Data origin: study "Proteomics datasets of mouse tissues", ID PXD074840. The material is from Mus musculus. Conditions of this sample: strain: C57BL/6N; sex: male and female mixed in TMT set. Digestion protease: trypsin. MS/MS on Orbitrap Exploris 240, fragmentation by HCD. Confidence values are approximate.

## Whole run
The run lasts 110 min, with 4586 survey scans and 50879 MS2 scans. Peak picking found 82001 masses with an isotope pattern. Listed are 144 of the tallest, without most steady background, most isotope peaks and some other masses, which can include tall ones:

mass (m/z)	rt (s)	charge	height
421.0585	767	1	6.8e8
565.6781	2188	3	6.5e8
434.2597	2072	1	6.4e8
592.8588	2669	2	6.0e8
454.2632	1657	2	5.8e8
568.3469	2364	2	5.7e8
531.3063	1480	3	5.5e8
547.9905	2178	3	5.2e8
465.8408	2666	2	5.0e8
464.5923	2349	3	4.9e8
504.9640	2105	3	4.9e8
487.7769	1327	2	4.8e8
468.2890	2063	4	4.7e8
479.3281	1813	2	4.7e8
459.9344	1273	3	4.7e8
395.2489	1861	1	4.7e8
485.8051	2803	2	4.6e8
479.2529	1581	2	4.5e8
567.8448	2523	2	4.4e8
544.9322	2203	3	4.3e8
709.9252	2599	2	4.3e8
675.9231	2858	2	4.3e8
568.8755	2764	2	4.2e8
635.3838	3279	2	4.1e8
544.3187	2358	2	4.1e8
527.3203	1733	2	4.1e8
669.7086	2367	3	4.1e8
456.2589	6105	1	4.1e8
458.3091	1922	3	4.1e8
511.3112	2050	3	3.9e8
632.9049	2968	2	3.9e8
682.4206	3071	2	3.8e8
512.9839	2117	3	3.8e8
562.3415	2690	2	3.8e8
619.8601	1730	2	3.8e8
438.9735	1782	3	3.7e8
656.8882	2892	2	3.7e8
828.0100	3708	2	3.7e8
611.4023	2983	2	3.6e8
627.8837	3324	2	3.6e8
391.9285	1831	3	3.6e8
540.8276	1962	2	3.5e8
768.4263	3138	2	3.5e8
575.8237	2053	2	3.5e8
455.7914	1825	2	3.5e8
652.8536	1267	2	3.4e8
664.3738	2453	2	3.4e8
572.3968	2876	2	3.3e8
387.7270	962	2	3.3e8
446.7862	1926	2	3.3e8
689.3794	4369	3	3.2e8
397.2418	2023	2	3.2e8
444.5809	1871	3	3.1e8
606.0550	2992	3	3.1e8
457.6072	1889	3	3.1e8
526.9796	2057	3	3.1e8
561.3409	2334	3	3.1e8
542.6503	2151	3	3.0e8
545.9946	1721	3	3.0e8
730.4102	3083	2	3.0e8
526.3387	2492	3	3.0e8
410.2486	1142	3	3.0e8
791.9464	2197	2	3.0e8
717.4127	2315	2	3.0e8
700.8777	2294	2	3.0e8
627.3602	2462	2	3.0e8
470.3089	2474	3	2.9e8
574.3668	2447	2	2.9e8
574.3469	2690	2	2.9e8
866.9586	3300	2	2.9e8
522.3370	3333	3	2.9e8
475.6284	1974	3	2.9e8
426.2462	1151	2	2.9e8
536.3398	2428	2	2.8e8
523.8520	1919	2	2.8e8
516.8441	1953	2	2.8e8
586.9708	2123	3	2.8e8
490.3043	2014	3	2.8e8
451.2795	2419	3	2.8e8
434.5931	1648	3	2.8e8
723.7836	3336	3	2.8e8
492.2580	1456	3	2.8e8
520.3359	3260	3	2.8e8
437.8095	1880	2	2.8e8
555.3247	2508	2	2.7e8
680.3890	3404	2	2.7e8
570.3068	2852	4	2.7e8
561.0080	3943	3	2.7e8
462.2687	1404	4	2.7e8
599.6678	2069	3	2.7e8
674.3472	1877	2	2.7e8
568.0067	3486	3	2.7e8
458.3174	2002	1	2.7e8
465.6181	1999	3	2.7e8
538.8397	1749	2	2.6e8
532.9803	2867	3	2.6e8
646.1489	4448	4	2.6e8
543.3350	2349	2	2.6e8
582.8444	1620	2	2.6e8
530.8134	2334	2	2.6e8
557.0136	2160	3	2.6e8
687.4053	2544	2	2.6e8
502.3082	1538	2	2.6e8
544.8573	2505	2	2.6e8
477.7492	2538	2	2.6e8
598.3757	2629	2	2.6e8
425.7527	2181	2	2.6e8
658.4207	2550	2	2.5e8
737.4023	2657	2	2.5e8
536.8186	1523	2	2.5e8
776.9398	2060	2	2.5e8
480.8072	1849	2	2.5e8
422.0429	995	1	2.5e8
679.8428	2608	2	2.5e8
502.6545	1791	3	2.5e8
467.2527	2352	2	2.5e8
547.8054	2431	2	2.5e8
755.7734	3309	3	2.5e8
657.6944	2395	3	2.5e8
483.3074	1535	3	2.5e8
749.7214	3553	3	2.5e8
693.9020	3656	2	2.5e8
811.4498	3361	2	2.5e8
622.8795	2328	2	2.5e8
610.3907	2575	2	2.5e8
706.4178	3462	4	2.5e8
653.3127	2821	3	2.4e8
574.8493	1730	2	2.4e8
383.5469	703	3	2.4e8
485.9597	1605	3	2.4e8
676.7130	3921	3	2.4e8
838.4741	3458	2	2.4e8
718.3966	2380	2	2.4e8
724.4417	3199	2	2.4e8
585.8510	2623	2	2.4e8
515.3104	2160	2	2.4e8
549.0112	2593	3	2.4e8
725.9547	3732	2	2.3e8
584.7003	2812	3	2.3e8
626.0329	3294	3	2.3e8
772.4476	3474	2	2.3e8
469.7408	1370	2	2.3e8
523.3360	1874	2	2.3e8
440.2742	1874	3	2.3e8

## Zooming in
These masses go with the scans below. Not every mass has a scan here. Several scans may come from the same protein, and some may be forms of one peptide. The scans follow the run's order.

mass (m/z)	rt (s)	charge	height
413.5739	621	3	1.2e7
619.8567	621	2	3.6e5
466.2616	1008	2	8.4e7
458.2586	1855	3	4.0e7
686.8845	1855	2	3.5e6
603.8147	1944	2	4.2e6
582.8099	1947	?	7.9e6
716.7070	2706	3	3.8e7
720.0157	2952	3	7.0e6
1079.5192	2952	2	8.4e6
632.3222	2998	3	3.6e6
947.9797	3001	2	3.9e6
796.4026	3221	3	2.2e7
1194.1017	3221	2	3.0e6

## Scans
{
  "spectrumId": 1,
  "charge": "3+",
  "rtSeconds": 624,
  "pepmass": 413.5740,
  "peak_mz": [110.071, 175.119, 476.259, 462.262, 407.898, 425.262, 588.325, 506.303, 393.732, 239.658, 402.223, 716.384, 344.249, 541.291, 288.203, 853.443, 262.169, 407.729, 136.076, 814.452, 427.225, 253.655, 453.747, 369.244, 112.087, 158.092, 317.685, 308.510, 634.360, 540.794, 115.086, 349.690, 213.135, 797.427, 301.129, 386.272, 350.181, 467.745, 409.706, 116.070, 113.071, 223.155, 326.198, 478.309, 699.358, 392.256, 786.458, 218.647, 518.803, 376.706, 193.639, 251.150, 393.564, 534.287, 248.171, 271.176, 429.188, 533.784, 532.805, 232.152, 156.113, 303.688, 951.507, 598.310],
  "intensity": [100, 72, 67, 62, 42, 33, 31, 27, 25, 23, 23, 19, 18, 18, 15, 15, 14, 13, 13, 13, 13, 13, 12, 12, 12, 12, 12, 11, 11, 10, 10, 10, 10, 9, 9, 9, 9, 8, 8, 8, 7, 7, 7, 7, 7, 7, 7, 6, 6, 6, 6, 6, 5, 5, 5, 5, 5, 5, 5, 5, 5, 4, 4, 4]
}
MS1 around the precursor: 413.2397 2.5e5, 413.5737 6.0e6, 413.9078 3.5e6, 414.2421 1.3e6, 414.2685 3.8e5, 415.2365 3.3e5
Match: [+229.1629]-RHQYHIR
Certainty: 99%
Explained peaks: 110.07 imm. H, 112.09 imm. R-NH3, 136.08 imm. Y, 158.09 y1-NH3, 175.12 y1, 193.64 b1 2+, 213.14 y3 2+, 223.16 int HI-CO, 251.15 int HI, 253.66 b2-NH3 2+, 262.17 b2 2+, 271.18 y2-NH3, 288.20 y2, 301.13 int YH, 317.69 b3-NH3 2+, 326.20 b3 2+, 350.18 y5-NH3 2+, 386.27 b1, 407.73 b4 2+, 407.90 p-NH3 3+, 425.26 y3, 427.23 y6 2+, 429.19 int HQY, 467.75 b5-NH3 2+, 476.26 b5 2+, 506.30 b2-NH3, 532.81 b6 2+, 588.33 y4, 634.36 b3-NH3, 699.36 y5-NH3, 716.38 y5, 786.46 a4, 797.43 b4-NH3, 814.45 b4, 853.44 y6, 951.51 b5

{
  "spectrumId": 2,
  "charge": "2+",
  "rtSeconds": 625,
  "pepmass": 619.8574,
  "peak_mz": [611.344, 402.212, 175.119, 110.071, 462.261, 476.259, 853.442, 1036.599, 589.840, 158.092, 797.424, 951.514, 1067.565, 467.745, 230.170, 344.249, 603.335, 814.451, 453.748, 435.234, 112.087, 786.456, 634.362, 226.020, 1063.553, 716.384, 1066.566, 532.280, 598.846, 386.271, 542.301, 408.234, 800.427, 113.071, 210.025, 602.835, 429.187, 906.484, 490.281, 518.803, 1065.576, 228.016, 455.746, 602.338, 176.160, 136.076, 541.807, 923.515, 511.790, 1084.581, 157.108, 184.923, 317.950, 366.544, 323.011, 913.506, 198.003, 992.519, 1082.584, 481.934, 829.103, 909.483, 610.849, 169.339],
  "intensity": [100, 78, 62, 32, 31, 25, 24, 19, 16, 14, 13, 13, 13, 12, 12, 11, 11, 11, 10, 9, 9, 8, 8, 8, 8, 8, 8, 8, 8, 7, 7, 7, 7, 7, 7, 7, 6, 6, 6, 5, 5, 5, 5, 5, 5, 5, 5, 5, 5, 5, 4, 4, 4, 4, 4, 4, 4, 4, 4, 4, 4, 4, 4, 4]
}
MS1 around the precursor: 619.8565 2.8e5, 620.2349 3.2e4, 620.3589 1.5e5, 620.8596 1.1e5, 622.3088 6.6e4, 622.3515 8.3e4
The same neutral mass as scan 1, in a different charge state and at about the same time. Recurring here: that scan's b1, b4, b5, b5 2+, y1, y5 and y6.
Match: [+229.1629]-RHQYHIR
Certainty: 95%
Explained peaks: 110.07 imm. H, 112.09 imm. R-NH3, 136.08 imm. Y, 157.11 y1-H2O, 158.09 y1-NH3, 175.12 y1, 230.17 tag ion, 386.27 b1, 408.23 y3-NH3, 429.19 int HQY, 467.75 b5-NH3 2+, 476.26 b5 2+, 610.85 p-H2O 2+, 611.34 p-NH3 2+, 634.36 b3-NH3, 716.38 y5, 786.46 a4, 797.42 b4-NH3, 814.45 b4, 853.44 y6, 923.52 a5, 951.51 b5

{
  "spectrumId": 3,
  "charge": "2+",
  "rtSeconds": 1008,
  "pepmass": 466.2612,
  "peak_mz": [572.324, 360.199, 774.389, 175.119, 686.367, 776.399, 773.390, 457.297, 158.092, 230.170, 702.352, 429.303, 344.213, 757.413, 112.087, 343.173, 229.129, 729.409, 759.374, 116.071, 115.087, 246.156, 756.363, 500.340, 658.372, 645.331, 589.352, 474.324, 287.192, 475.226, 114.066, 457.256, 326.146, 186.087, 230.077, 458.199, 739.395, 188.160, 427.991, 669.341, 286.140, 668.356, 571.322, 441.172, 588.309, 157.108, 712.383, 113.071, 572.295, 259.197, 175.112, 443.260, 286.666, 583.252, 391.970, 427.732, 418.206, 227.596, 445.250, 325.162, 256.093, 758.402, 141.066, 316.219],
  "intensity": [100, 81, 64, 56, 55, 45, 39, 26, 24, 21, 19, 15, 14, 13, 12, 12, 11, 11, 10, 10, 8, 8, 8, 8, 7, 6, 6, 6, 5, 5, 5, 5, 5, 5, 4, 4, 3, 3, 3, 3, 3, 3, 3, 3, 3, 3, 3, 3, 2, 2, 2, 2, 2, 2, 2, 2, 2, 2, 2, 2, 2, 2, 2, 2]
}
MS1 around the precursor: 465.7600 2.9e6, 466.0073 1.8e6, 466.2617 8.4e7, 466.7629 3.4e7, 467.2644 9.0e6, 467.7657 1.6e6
Match: [+229.1629]-GGLDNAR
Certainty: 99%
Explained peaks: 112.09 imm. R-NH3, 157.11 y1-H2O, 158.09 y1-NH3, 175.12 y1, 186.09 int NA, 229.13 y2-NH3, 230.08 int DN, 230.17 tag ion, 246.16 y2, 259.20 a1, 286.14 int GLD, 287.19 b1, 316.22 a2, 343.17 y3-NH3, 344.21 b2, 360.20 y3, 429.30 a3, 457.26 p-H2O 2+, 457.30 b3, 458.20 y4-NH3, 475.23 y4, 572.32 b4, 588.31 y5, 645.33 y6, 658.37 a5, 668.36 b5-H2O, 669.34 b5-NH3, 686.37 b5, 739.40 b6-H2O

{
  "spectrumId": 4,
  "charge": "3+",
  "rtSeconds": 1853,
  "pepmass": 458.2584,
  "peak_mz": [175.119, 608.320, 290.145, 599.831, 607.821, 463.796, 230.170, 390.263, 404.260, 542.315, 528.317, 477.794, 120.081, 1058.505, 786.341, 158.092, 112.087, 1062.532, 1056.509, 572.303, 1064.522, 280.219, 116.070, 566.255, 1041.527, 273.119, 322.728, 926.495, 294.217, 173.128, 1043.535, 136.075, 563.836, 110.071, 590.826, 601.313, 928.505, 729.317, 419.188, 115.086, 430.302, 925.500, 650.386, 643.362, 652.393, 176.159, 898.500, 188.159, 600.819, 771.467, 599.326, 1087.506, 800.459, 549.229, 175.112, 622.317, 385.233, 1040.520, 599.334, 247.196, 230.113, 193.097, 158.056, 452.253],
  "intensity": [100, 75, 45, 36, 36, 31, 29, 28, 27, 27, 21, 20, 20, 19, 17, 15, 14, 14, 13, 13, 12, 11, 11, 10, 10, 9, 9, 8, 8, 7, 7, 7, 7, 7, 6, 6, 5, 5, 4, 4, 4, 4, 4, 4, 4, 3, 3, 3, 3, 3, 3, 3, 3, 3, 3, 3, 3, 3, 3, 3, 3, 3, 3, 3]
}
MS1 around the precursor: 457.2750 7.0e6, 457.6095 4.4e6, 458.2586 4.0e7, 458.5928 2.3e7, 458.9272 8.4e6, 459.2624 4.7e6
Match: [+229.1629]-K[+229.1629]GYFEDR
Certainty: 99%
Explained peaks: 112.09 imm. R-NH3, 120.08 imm. F, 136.08 imm. Y, 158.09 y1-NH3, 175.12 y1, 230.17 tag ion, 273.12 y2-NH3, 290.15 y2, 294.22 b1 2+, 322.73 b2 2+, 404.26 b3 2+, 419.19 y3, 452.25 p-H2O 3+, 477.79 b4 2+, 542.32 b5 2+, 549.23 y4-NH3, 566.26 y4, 590.83 b6-H2O 2+, 599.83 b6 2+, 729.32 y5, 786.34 y6

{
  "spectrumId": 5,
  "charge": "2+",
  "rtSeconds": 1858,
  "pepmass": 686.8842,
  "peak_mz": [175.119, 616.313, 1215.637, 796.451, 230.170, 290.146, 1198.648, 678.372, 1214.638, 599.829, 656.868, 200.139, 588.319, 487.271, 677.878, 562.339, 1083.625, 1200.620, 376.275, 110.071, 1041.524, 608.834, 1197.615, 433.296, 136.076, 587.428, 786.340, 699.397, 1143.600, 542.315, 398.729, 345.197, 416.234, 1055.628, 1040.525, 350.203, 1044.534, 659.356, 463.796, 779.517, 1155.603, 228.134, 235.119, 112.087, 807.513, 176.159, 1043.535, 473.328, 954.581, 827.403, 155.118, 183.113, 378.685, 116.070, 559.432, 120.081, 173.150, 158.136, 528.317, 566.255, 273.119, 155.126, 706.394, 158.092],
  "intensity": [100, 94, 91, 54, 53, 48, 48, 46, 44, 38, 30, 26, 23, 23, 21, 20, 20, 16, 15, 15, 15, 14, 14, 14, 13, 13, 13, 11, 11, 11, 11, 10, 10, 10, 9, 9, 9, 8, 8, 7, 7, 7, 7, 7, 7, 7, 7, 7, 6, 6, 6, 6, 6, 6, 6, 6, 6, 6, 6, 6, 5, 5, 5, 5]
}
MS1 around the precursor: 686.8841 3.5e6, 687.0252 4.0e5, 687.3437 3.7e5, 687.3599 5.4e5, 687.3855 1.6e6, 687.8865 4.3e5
Same neutral mass as scan 4, in a different charge state and at about the same time. The peaks in common include scan 4's b5 2+, b6 2+, y1, y2, y4 and y6.
Match: [+229.1629]-K[+229.1629]GYFEDR
Certainty: 98%
Explained peaks: 112.09 imm. R-NH3, 120.08 imm. F, 136.08 imm. Y, 158.09 y1-NH3, 175.12 y1, 230.17 tag ion, 273.12 y2-NH3, 290.15 y2, 542.32 b5 2+, 559.43 a1, 566.26 y4, 587.43 b1, 599.83 b6 2+, 677.88 p-H2O 2+, 678.37 p-NH3 2+, 779.52 a3, 786.34 y6, 807.51 b3, 954.58 b4, 1055.63 a5, 1083.63 b5, 1198.65 b6

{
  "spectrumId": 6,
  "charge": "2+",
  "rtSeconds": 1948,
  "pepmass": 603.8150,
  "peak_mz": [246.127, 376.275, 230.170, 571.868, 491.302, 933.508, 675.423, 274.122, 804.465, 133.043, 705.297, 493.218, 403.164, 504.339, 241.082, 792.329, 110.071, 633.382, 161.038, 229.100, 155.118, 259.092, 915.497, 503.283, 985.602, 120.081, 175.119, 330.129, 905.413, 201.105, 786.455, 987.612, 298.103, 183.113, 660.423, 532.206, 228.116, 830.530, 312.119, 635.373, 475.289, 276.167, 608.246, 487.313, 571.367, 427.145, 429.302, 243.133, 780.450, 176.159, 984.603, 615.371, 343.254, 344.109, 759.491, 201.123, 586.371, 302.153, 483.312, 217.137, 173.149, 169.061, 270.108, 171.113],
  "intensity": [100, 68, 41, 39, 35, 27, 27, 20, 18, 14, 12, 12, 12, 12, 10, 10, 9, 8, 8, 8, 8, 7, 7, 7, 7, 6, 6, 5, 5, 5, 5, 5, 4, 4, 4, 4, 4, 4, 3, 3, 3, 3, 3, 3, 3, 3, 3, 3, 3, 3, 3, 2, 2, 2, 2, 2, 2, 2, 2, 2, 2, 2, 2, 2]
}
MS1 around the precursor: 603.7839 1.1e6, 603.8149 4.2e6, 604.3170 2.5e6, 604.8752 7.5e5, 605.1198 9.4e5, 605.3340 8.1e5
Match: C[+57.0215]IEEAIDK[+229.1629]
Certainty: 98%
Explained peaks: 133.04 a1, 230.17 tag ion, 241.08 int EE-H2O, 243.13 int IE, 246.13 a2, 259.09 int EE, 274.12 b2, 312.12 int EEA-H2O, 330.13 int EEA, 376.28 y1, 403.16 b3, 491.30 y2, 532.21 b4, 586.37 y3-H2O, 675.42 y4, 786.46 y5-H2O, 804.47 y5, 915.50 y6-H2O, 933.51 y6

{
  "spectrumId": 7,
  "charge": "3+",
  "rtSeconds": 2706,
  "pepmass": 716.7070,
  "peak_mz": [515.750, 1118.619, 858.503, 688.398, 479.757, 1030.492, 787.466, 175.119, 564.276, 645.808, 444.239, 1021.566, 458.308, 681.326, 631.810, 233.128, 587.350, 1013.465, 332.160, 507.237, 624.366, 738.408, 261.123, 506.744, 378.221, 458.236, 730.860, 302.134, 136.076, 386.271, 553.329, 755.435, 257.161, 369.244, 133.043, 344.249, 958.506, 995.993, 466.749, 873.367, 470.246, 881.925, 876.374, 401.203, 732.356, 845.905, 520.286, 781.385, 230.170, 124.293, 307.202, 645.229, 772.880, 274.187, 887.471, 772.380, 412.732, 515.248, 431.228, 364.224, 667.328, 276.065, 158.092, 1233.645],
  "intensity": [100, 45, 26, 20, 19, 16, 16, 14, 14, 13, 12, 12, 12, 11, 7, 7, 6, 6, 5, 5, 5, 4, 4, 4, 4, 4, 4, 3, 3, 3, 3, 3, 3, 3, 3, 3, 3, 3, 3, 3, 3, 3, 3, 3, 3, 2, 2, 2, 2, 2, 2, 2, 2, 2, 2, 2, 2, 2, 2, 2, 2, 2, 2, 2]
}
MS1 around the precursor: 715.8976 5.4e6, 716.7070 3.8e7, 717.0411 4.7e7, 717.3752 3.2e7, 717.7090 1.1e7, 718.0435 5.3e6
Match: [+229.1629]-RPSANC[+57.0215]DPYAVTEAIVR
Certainty: 99%
Explained peaks: 133.04 imm. C(cam), 136.08 imm. Y, 158.09 y1-NH3, 175.12 y1, 230.17 tag ion, 233.13 int PY-CO, 257.16 y2-NH3, 261.12 int PY, 274.19 y2, 276.07 int C[+57.0215]D, 302.13 int TEA, 332.16 int PYA, 378.22 b5 2+, 386.27 b1, 401.20 int AVTE, 431.23 int PYAV, 458.24 b6 2+, 458.31 y4, 506.74 b7-H2O 2+, 507.24 b7-NH3 2+, 515.75 b7 2+, 553.33 b3-NH3, 564.28 b8 2+, 587.35 y5, 624.37 b4-NH3, 645.23 int PSANC[+57.0215]D, 645.81 b9 2+, 681.33 b10 2+, 688.40 y6, 730.86 b11 2+, 738.41 b5-NH3, 755.44 b5, 772.38 b12-H2O 2+, 772.88 b12-H2O 2+ iso1, 781.39 b12 2+, 787.47 y7, 845.91 b13 2+, 858.50 y8, 881.93 y16 2+, 1013.47 b7-NH3, 1021.57 y9, 1030.49 b7, 1118.62 y10, 1233.65 y11

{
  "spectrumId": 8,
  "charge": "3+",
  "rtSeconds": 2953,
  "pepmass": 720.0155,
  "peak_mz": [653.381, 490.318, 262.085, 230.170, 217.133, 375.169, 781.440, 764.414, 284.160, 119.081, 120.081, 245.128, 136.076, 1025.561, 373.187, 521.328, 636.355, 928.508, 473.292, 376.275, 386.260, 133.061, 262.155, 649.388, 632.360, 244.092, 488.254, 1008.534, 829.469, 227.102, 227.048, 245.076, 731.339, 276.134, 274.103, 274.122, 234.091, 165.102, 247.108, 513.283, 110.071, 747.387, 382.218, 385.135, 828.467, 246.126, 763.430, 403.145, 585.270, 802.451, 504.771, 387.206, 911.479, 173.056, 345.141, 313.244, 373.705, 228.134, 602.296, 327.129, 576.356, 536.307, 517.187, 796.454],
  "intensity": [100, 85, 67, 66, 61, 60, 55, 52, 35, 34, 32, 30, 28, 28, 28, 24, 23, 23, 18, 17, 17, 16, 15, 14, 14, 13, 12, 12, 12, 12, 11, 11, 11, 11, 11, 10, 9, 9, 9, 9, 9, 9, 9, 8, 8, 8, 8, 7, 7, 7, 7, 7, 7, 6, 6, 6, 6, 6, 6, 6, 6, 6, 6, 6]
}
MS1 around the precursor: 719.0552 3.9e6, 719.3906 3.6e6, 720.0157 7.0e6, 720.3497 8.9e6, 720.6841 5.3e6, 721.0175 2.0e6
Match: TC[+57.0215]LLNETGDEPFQYK[+229.1629]N
Certainty: 99%
Explained peaks: 120.08 imm. F, 133.06 y1, 136.08 imm. Y, 173.06 int GD, 217.13 int PF-CO, 227.10 int EP, 228.13 int LN, 230.17 tag ion, 234.09 a2, 244.09 int NE, 245.08 int DE, 245.13 int PF, 246.13 int C[+57.0215]L-CO, 262.09 b2, 274.10 int TGD, 274.12 int C[+57.0215]L, 276.13 int FQ, 327.13 int NET-H2O, 345.14 int NET, 373.19 int PFQ, 375.17 b3, 387.21 int C[+57.0215]LL, 403.15 int ETGD, 473.29 y2-NH3, 488.25 b4, 490.32 y2, 504.77 y6-NH3 2+, 513.28 y6 2+, 521.33 int YK[+229.1629], 585.27 b5-NH3, 602.30 b5, 636.36 y3-NH3, 649.39 int QYK[+229.1629], 653.38 y3, 731.34 b6, 763.43 y4-H2O, 764.41 y4-NH3, 781.44 y4, 796.45 int FQYK[+229.1629], 911.48 y5-NH3, 928.51 y5, 1008.53 y6-NH3, 1025.56 y6

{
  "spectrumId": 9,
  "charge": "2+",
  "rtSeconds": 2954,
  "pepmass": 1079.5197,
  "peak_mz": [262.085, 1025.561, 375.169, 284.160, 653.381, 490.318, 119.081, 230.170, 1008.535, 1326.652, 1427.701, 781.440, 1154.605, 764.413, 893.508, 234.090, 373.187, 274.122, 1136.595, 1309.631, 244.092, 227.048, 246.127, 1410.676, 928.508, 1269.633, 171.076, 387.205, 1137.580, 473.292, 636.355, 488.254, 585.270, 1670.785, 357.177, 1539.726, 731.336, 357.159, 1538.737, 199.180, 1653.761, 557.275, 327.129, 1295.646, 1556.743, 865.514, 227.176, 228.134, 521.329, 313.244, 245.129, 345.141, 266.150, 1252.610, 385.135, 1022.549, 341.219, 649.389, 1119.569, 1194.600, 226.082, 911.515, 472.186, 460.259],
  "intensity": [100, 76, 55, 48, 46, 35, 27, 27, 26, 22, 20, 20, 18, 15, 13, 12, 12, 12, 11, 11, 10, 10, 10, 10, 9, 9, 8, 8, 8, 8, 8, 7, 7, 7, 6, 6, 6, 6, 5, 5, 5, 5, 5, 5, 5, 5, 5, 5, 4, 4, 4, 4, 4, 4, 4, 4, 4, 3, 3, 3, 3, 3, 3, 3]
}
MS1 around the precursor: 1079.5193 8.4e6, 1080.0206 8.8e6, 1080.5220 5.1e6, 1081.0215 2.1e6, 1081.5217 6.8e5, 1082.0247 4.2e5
Same neutral mass as scan 8, at another charge and at about the same time. Recurring here: that scan's b3, b4, b6, y2, y3, y4, y5 and y6.
Match: TC[+57.0215]LLNETGDEPFQYK[+229.1629]N
Certainty: 99%
Explained peaks: 199.18 int LL-CO, 226.08 int NE-H2O, 227.18 int LL, 228.13 int LN, 230.17 tag ion, 234.09 a2, 244.09 int NE, 245.13 int PF, 246.13 int C[+57.0215]L-CO, 262.09 b2, 274.12 int C[+57.0215]L, 327.13 int NET-H2O, 341.22 int LLN, 345.14 int NET, 357.16 b3-H2O, 357.18 int LNE, 373.19 int PFQ, 375.17 b3, 387.21 int C[+57.0215]LL, 460.26 a4, 473.29 y2-NH3, 488.25 b4, 490.32 y2, 521.33 int YK[+229.1629], 585.27 b5-NH3, 636.36 y3-NH3, 649.39 int QYK[+229.1629], 653.38 y3, 731.34 b6, 764.41 y4-NH3, 781.44 y4, 893.51 int PFQYK[+229.1629], 928.51 y5, 1008.54 y6-NH3, 1025.56 y6, 1136.60 y7-H2O, 1137.58 y7-NH3, 1154.61 y7, 1252.61 y8-NH3, 1269.63 y8, 1309.63 y9-NH3, 1326.65 y9, 1410.68 y10-NH3, 1427.70 y10, 1538.74 y11-H2O, 1539.73 y11-NH3, 1556.74 y11, 1653.76 y12-NH3, 1670.79 y12

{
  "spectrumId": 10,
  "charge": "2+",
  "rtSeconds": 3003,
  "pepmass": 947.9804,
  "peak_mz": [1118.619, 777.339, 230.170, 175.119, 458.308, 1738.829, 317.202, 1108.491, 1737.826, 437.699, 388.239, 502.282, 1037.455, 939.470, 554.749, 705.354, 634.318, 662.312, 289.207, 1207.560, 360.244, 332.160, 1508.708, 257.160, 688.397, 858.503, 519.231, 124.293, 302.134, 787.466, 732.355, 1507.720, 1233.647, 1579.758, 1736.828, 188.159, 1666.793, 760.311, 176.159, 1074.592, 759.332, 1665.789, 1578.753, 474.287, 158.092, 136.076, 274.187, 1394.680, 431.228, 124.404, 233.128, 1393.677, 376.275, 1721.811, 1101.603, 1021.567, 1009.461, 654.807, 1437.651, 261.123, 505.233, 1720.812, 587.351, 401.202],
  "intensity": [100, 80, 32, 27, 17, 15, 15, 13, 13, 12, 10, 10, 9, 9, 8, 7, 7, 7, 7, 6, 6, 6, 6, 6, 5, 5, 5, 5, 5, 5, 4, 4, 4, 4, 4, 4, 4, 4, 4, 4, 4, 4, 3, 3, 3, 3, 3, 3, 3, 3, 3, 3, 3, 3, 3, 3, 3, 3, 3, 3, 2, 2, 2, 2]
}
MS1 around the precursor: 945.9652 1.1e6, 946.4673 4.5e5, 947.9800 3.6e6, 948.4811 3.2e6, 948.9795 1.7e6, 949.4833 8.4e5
Against scan 7, this peptide measures about 253.15 Da lighter. Shared peaks include that scan's y4, y5, y6, y7, y8, y9, y10 and y11. Shifted by that mass: that scan's b5 to 502.28 (b3 here), b7 to 777.34 (b5 here).
Match: [+229.1629]-SANC[+57.0215]DPYAVTEAIVR
Certainty: 99%
Explained peaks: 136.08 imm. Y, 158.09 y1-NH3, 175.12 y1, 230.17 tag ion, 233.13 int PY-CO, 257.16 y2-NH3, 261.12 int PY, 274.19 y2, 289.21 a1, 302.13 int TEA, 317.20 b1, 332.16 int PYA, 360.24 a2, 388.24 b2, 401.20 int AVTE, 431.23 int PYAV, 458.31 y4, 474.29 a3, 502.28 b3, 587.35 y5, 634.32 a4, 662.31 b4, 688.40 y6, 759.33 b5-H2O, 760.31 b5-NH3, 777.34 b5, 787.47 y7, 858.50 y8, 939.47 p-NH3 2+, 1009.46 a7, 1021.57 y9, 1037.46 b7, 1101.60 y10-NH3, 1108.49 b8, 1118.62 y10, 1207.56 b9, 1233.65 y11, 1393.68 y12, 1394.68 y12 iso1, 1437.65 b11, 1507.72 y13, 1578.75 y14, 1579.76 y14 iso1

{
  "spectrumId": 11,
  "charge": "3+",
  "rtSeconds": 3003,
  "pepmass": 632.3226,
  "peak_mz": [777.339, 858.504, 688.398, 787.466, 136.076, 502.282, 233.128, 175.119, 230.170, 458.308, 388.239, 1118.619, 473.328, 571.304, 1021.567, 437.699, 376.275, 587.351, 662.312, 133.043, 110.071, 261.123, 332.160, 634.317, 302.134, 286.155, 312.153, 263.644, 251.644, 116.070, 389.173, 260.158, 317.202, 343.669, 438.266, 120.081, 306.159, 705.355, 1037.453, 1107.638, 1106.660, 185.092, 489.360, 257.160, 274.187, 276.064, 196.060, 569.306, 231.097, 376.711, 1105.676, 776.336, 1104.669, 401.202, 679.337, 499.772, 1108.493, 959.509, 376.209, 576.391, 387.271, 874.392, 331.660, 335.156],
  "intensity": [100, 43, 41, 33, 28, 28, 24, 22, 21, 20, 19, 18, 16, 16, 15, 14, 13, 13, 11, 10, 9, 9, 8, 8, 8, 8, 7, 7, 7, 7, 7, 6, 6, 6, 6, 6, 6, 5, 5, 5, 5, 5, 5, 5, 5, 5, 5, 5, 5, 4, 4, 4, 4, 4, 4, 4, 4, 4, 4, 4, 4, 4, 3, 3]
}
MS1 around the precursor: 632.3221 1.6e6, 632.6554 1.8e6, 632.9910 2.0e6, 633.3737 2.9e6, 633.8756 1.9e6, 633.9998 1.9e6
Same neutral mass as scan 10, in a different charge state and at about the same time. Shared peaks include scan 10's y2, y4, y5, y6, y7, y8, y9 and y10.
Match: [+229.1629]-SANC[+57.0215]DPYAVTEAIVR
Certainty: 99%
Explained peaks: 133.04 imm. C(cam), 136.08 imm. Y, 175.12 y1, 230.17 tag ion, 231.10 int TE, 233.13 int PY-CO, 257.16 y2-NH3, 261.12 int PY, 274.19 y2, 276.06 int C[+57.0215]D, 302.13 int TEA, 317.20 b1, 332.16 int PYA, 387.27 y3, 388.24 b2, 401.20 int AVTE, 458.31 y4, 502.28 b3, 587.35 y5, 634.32 a4, 662.31 b4, 688.40 y6, 777.34 b5, 787.47 y7, 858.50 y8, 874.39 b6, 1021.57 y9, 1037.45 b7, 1108.49 b8, 1118.62 y10

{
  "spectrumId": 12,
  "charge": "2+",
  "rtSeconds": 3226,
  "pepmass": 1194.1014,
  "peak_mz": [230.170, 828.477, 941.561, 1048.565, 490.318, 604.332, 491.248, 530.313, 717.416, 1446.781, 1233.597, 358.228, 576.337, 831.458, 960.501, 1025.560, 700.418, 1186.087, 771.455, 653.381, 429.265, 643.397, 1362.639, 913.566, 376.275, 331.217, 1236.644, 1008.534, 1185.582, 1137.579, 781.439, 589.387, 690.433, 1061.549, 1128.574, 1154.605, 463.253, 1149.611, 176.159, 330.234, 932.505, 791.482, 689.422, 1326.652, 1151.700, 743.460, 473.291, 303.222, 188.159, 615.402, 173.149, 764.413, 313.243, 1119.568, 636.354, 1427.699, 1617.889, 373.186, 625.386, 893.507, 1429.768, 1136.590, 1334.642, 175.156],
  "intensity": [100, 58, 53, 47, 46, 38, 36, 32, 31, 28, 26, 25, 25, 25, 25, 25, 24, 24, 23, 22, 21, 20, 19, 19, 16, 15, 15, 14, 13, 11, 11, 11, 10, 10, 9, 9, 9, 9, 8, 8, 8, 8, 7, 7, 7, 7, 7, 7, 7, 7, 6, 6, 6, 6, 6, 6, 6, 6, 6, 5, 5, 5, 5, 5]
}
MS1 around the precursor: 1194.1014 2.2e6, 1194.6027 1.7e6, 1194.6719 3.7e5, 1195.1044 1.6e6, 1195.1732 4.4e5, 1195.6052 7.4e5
Relative to scan 9, the neutral mass is about 229.16 Da heavier. Shared peaks include that scan's y2, y3, y4, y6, y7, y9 and y10. Shifted by that mass: that scan's b2 to 491.25, b3 to 604.33, b4 to 717.42, b6 to 960.50.
Match: [+229.1629]-TC[+57.0215]LLNETGDEPFQYK[+229.1629]N
Certainty: 99%
Explained peaks: 230.17 tag ion, 303.22 a1, 331.22 b1, 373.19 int PFQ, 463.25 a2, 473.29 y2-NH3, 490.32 y2, 491.25 b2, 576.34 a3, 604.33 b3, 636.35 y3-NH3, 653.38 y3, 689.42 a4, 717.42 b4, 764.41 y4-NH3, 781.44 y4, 831.46 b5, 893.51 int PFQYK[+229.1629], 932.51 a6, 960.50 b6, 1008.53 y6-NH3, 1025.56 y6, 1061.55 b7, 1119.57 b15-NH3 2+, 1136.59 y7-H2O, 1137.58 y7-NH3, 1154.61 y7, 1185.58 p-NH3 2+, 1186.09 p-NH3 2+ iso1, 1233.60 b9, 1326.65 y9, 1334.64 a10, 1362.64 b10, 1427.70 y10

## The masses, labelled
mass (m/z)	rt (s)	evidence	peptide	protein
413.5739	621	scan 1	[+229.1629]-RHQYHIR	Glul
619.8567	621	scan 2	[+229.1629]-RHQYHIR	Glul
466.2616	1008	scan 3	[+229.1629]-GGLDNAR	Glul
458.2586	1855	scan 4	[+229.1629]-K[+229.1629]GYFEDR	Glul
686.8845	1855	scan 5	[+229.1629]-K[+229.1629]GYFEDR	Glul
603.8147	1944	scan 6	C[+57.0215]IEEAIDK[+229.1629]	Glul
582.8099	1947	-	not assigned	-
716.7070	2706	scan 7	[+229.1629]-RPSANC[+57.0215]DPYAVTEAIVR	Glul
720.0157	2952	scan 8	TC[+57.0215]LLNETGDEPFQYK[+229.1629]N	Glul
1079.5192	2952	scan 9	TC[+57.0215]LLNETGDEPFQYK[+229.1629]N	Glul
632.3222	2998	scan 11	[+229.1629]-SANC[+57.0215]DPYAVTEAIVR	Glul
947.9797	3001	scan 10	[+229.1629]-SANC[+57.0215]DPYAVTEAIVR	Glul
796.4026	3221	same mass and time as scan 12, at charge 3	[+229.1629]-TC[+57.0215]LLNETGDEPFQYK[+229.1629]N	Glul
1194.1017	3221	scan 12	[+229.1629]-TC[+57.0215]LLNETGDEPFQYK[+229.1629]N	Glul

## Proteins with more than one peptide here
- Scans 1, 2, 3, 4, 5, 6, 7, 8, 9, 10, 11 and 12: 7 peptides of Glutamine synthetase (Glul, P15105). These scans cover residues 269-276, 280-286, 292-298 and 334-373 of its 373 residues.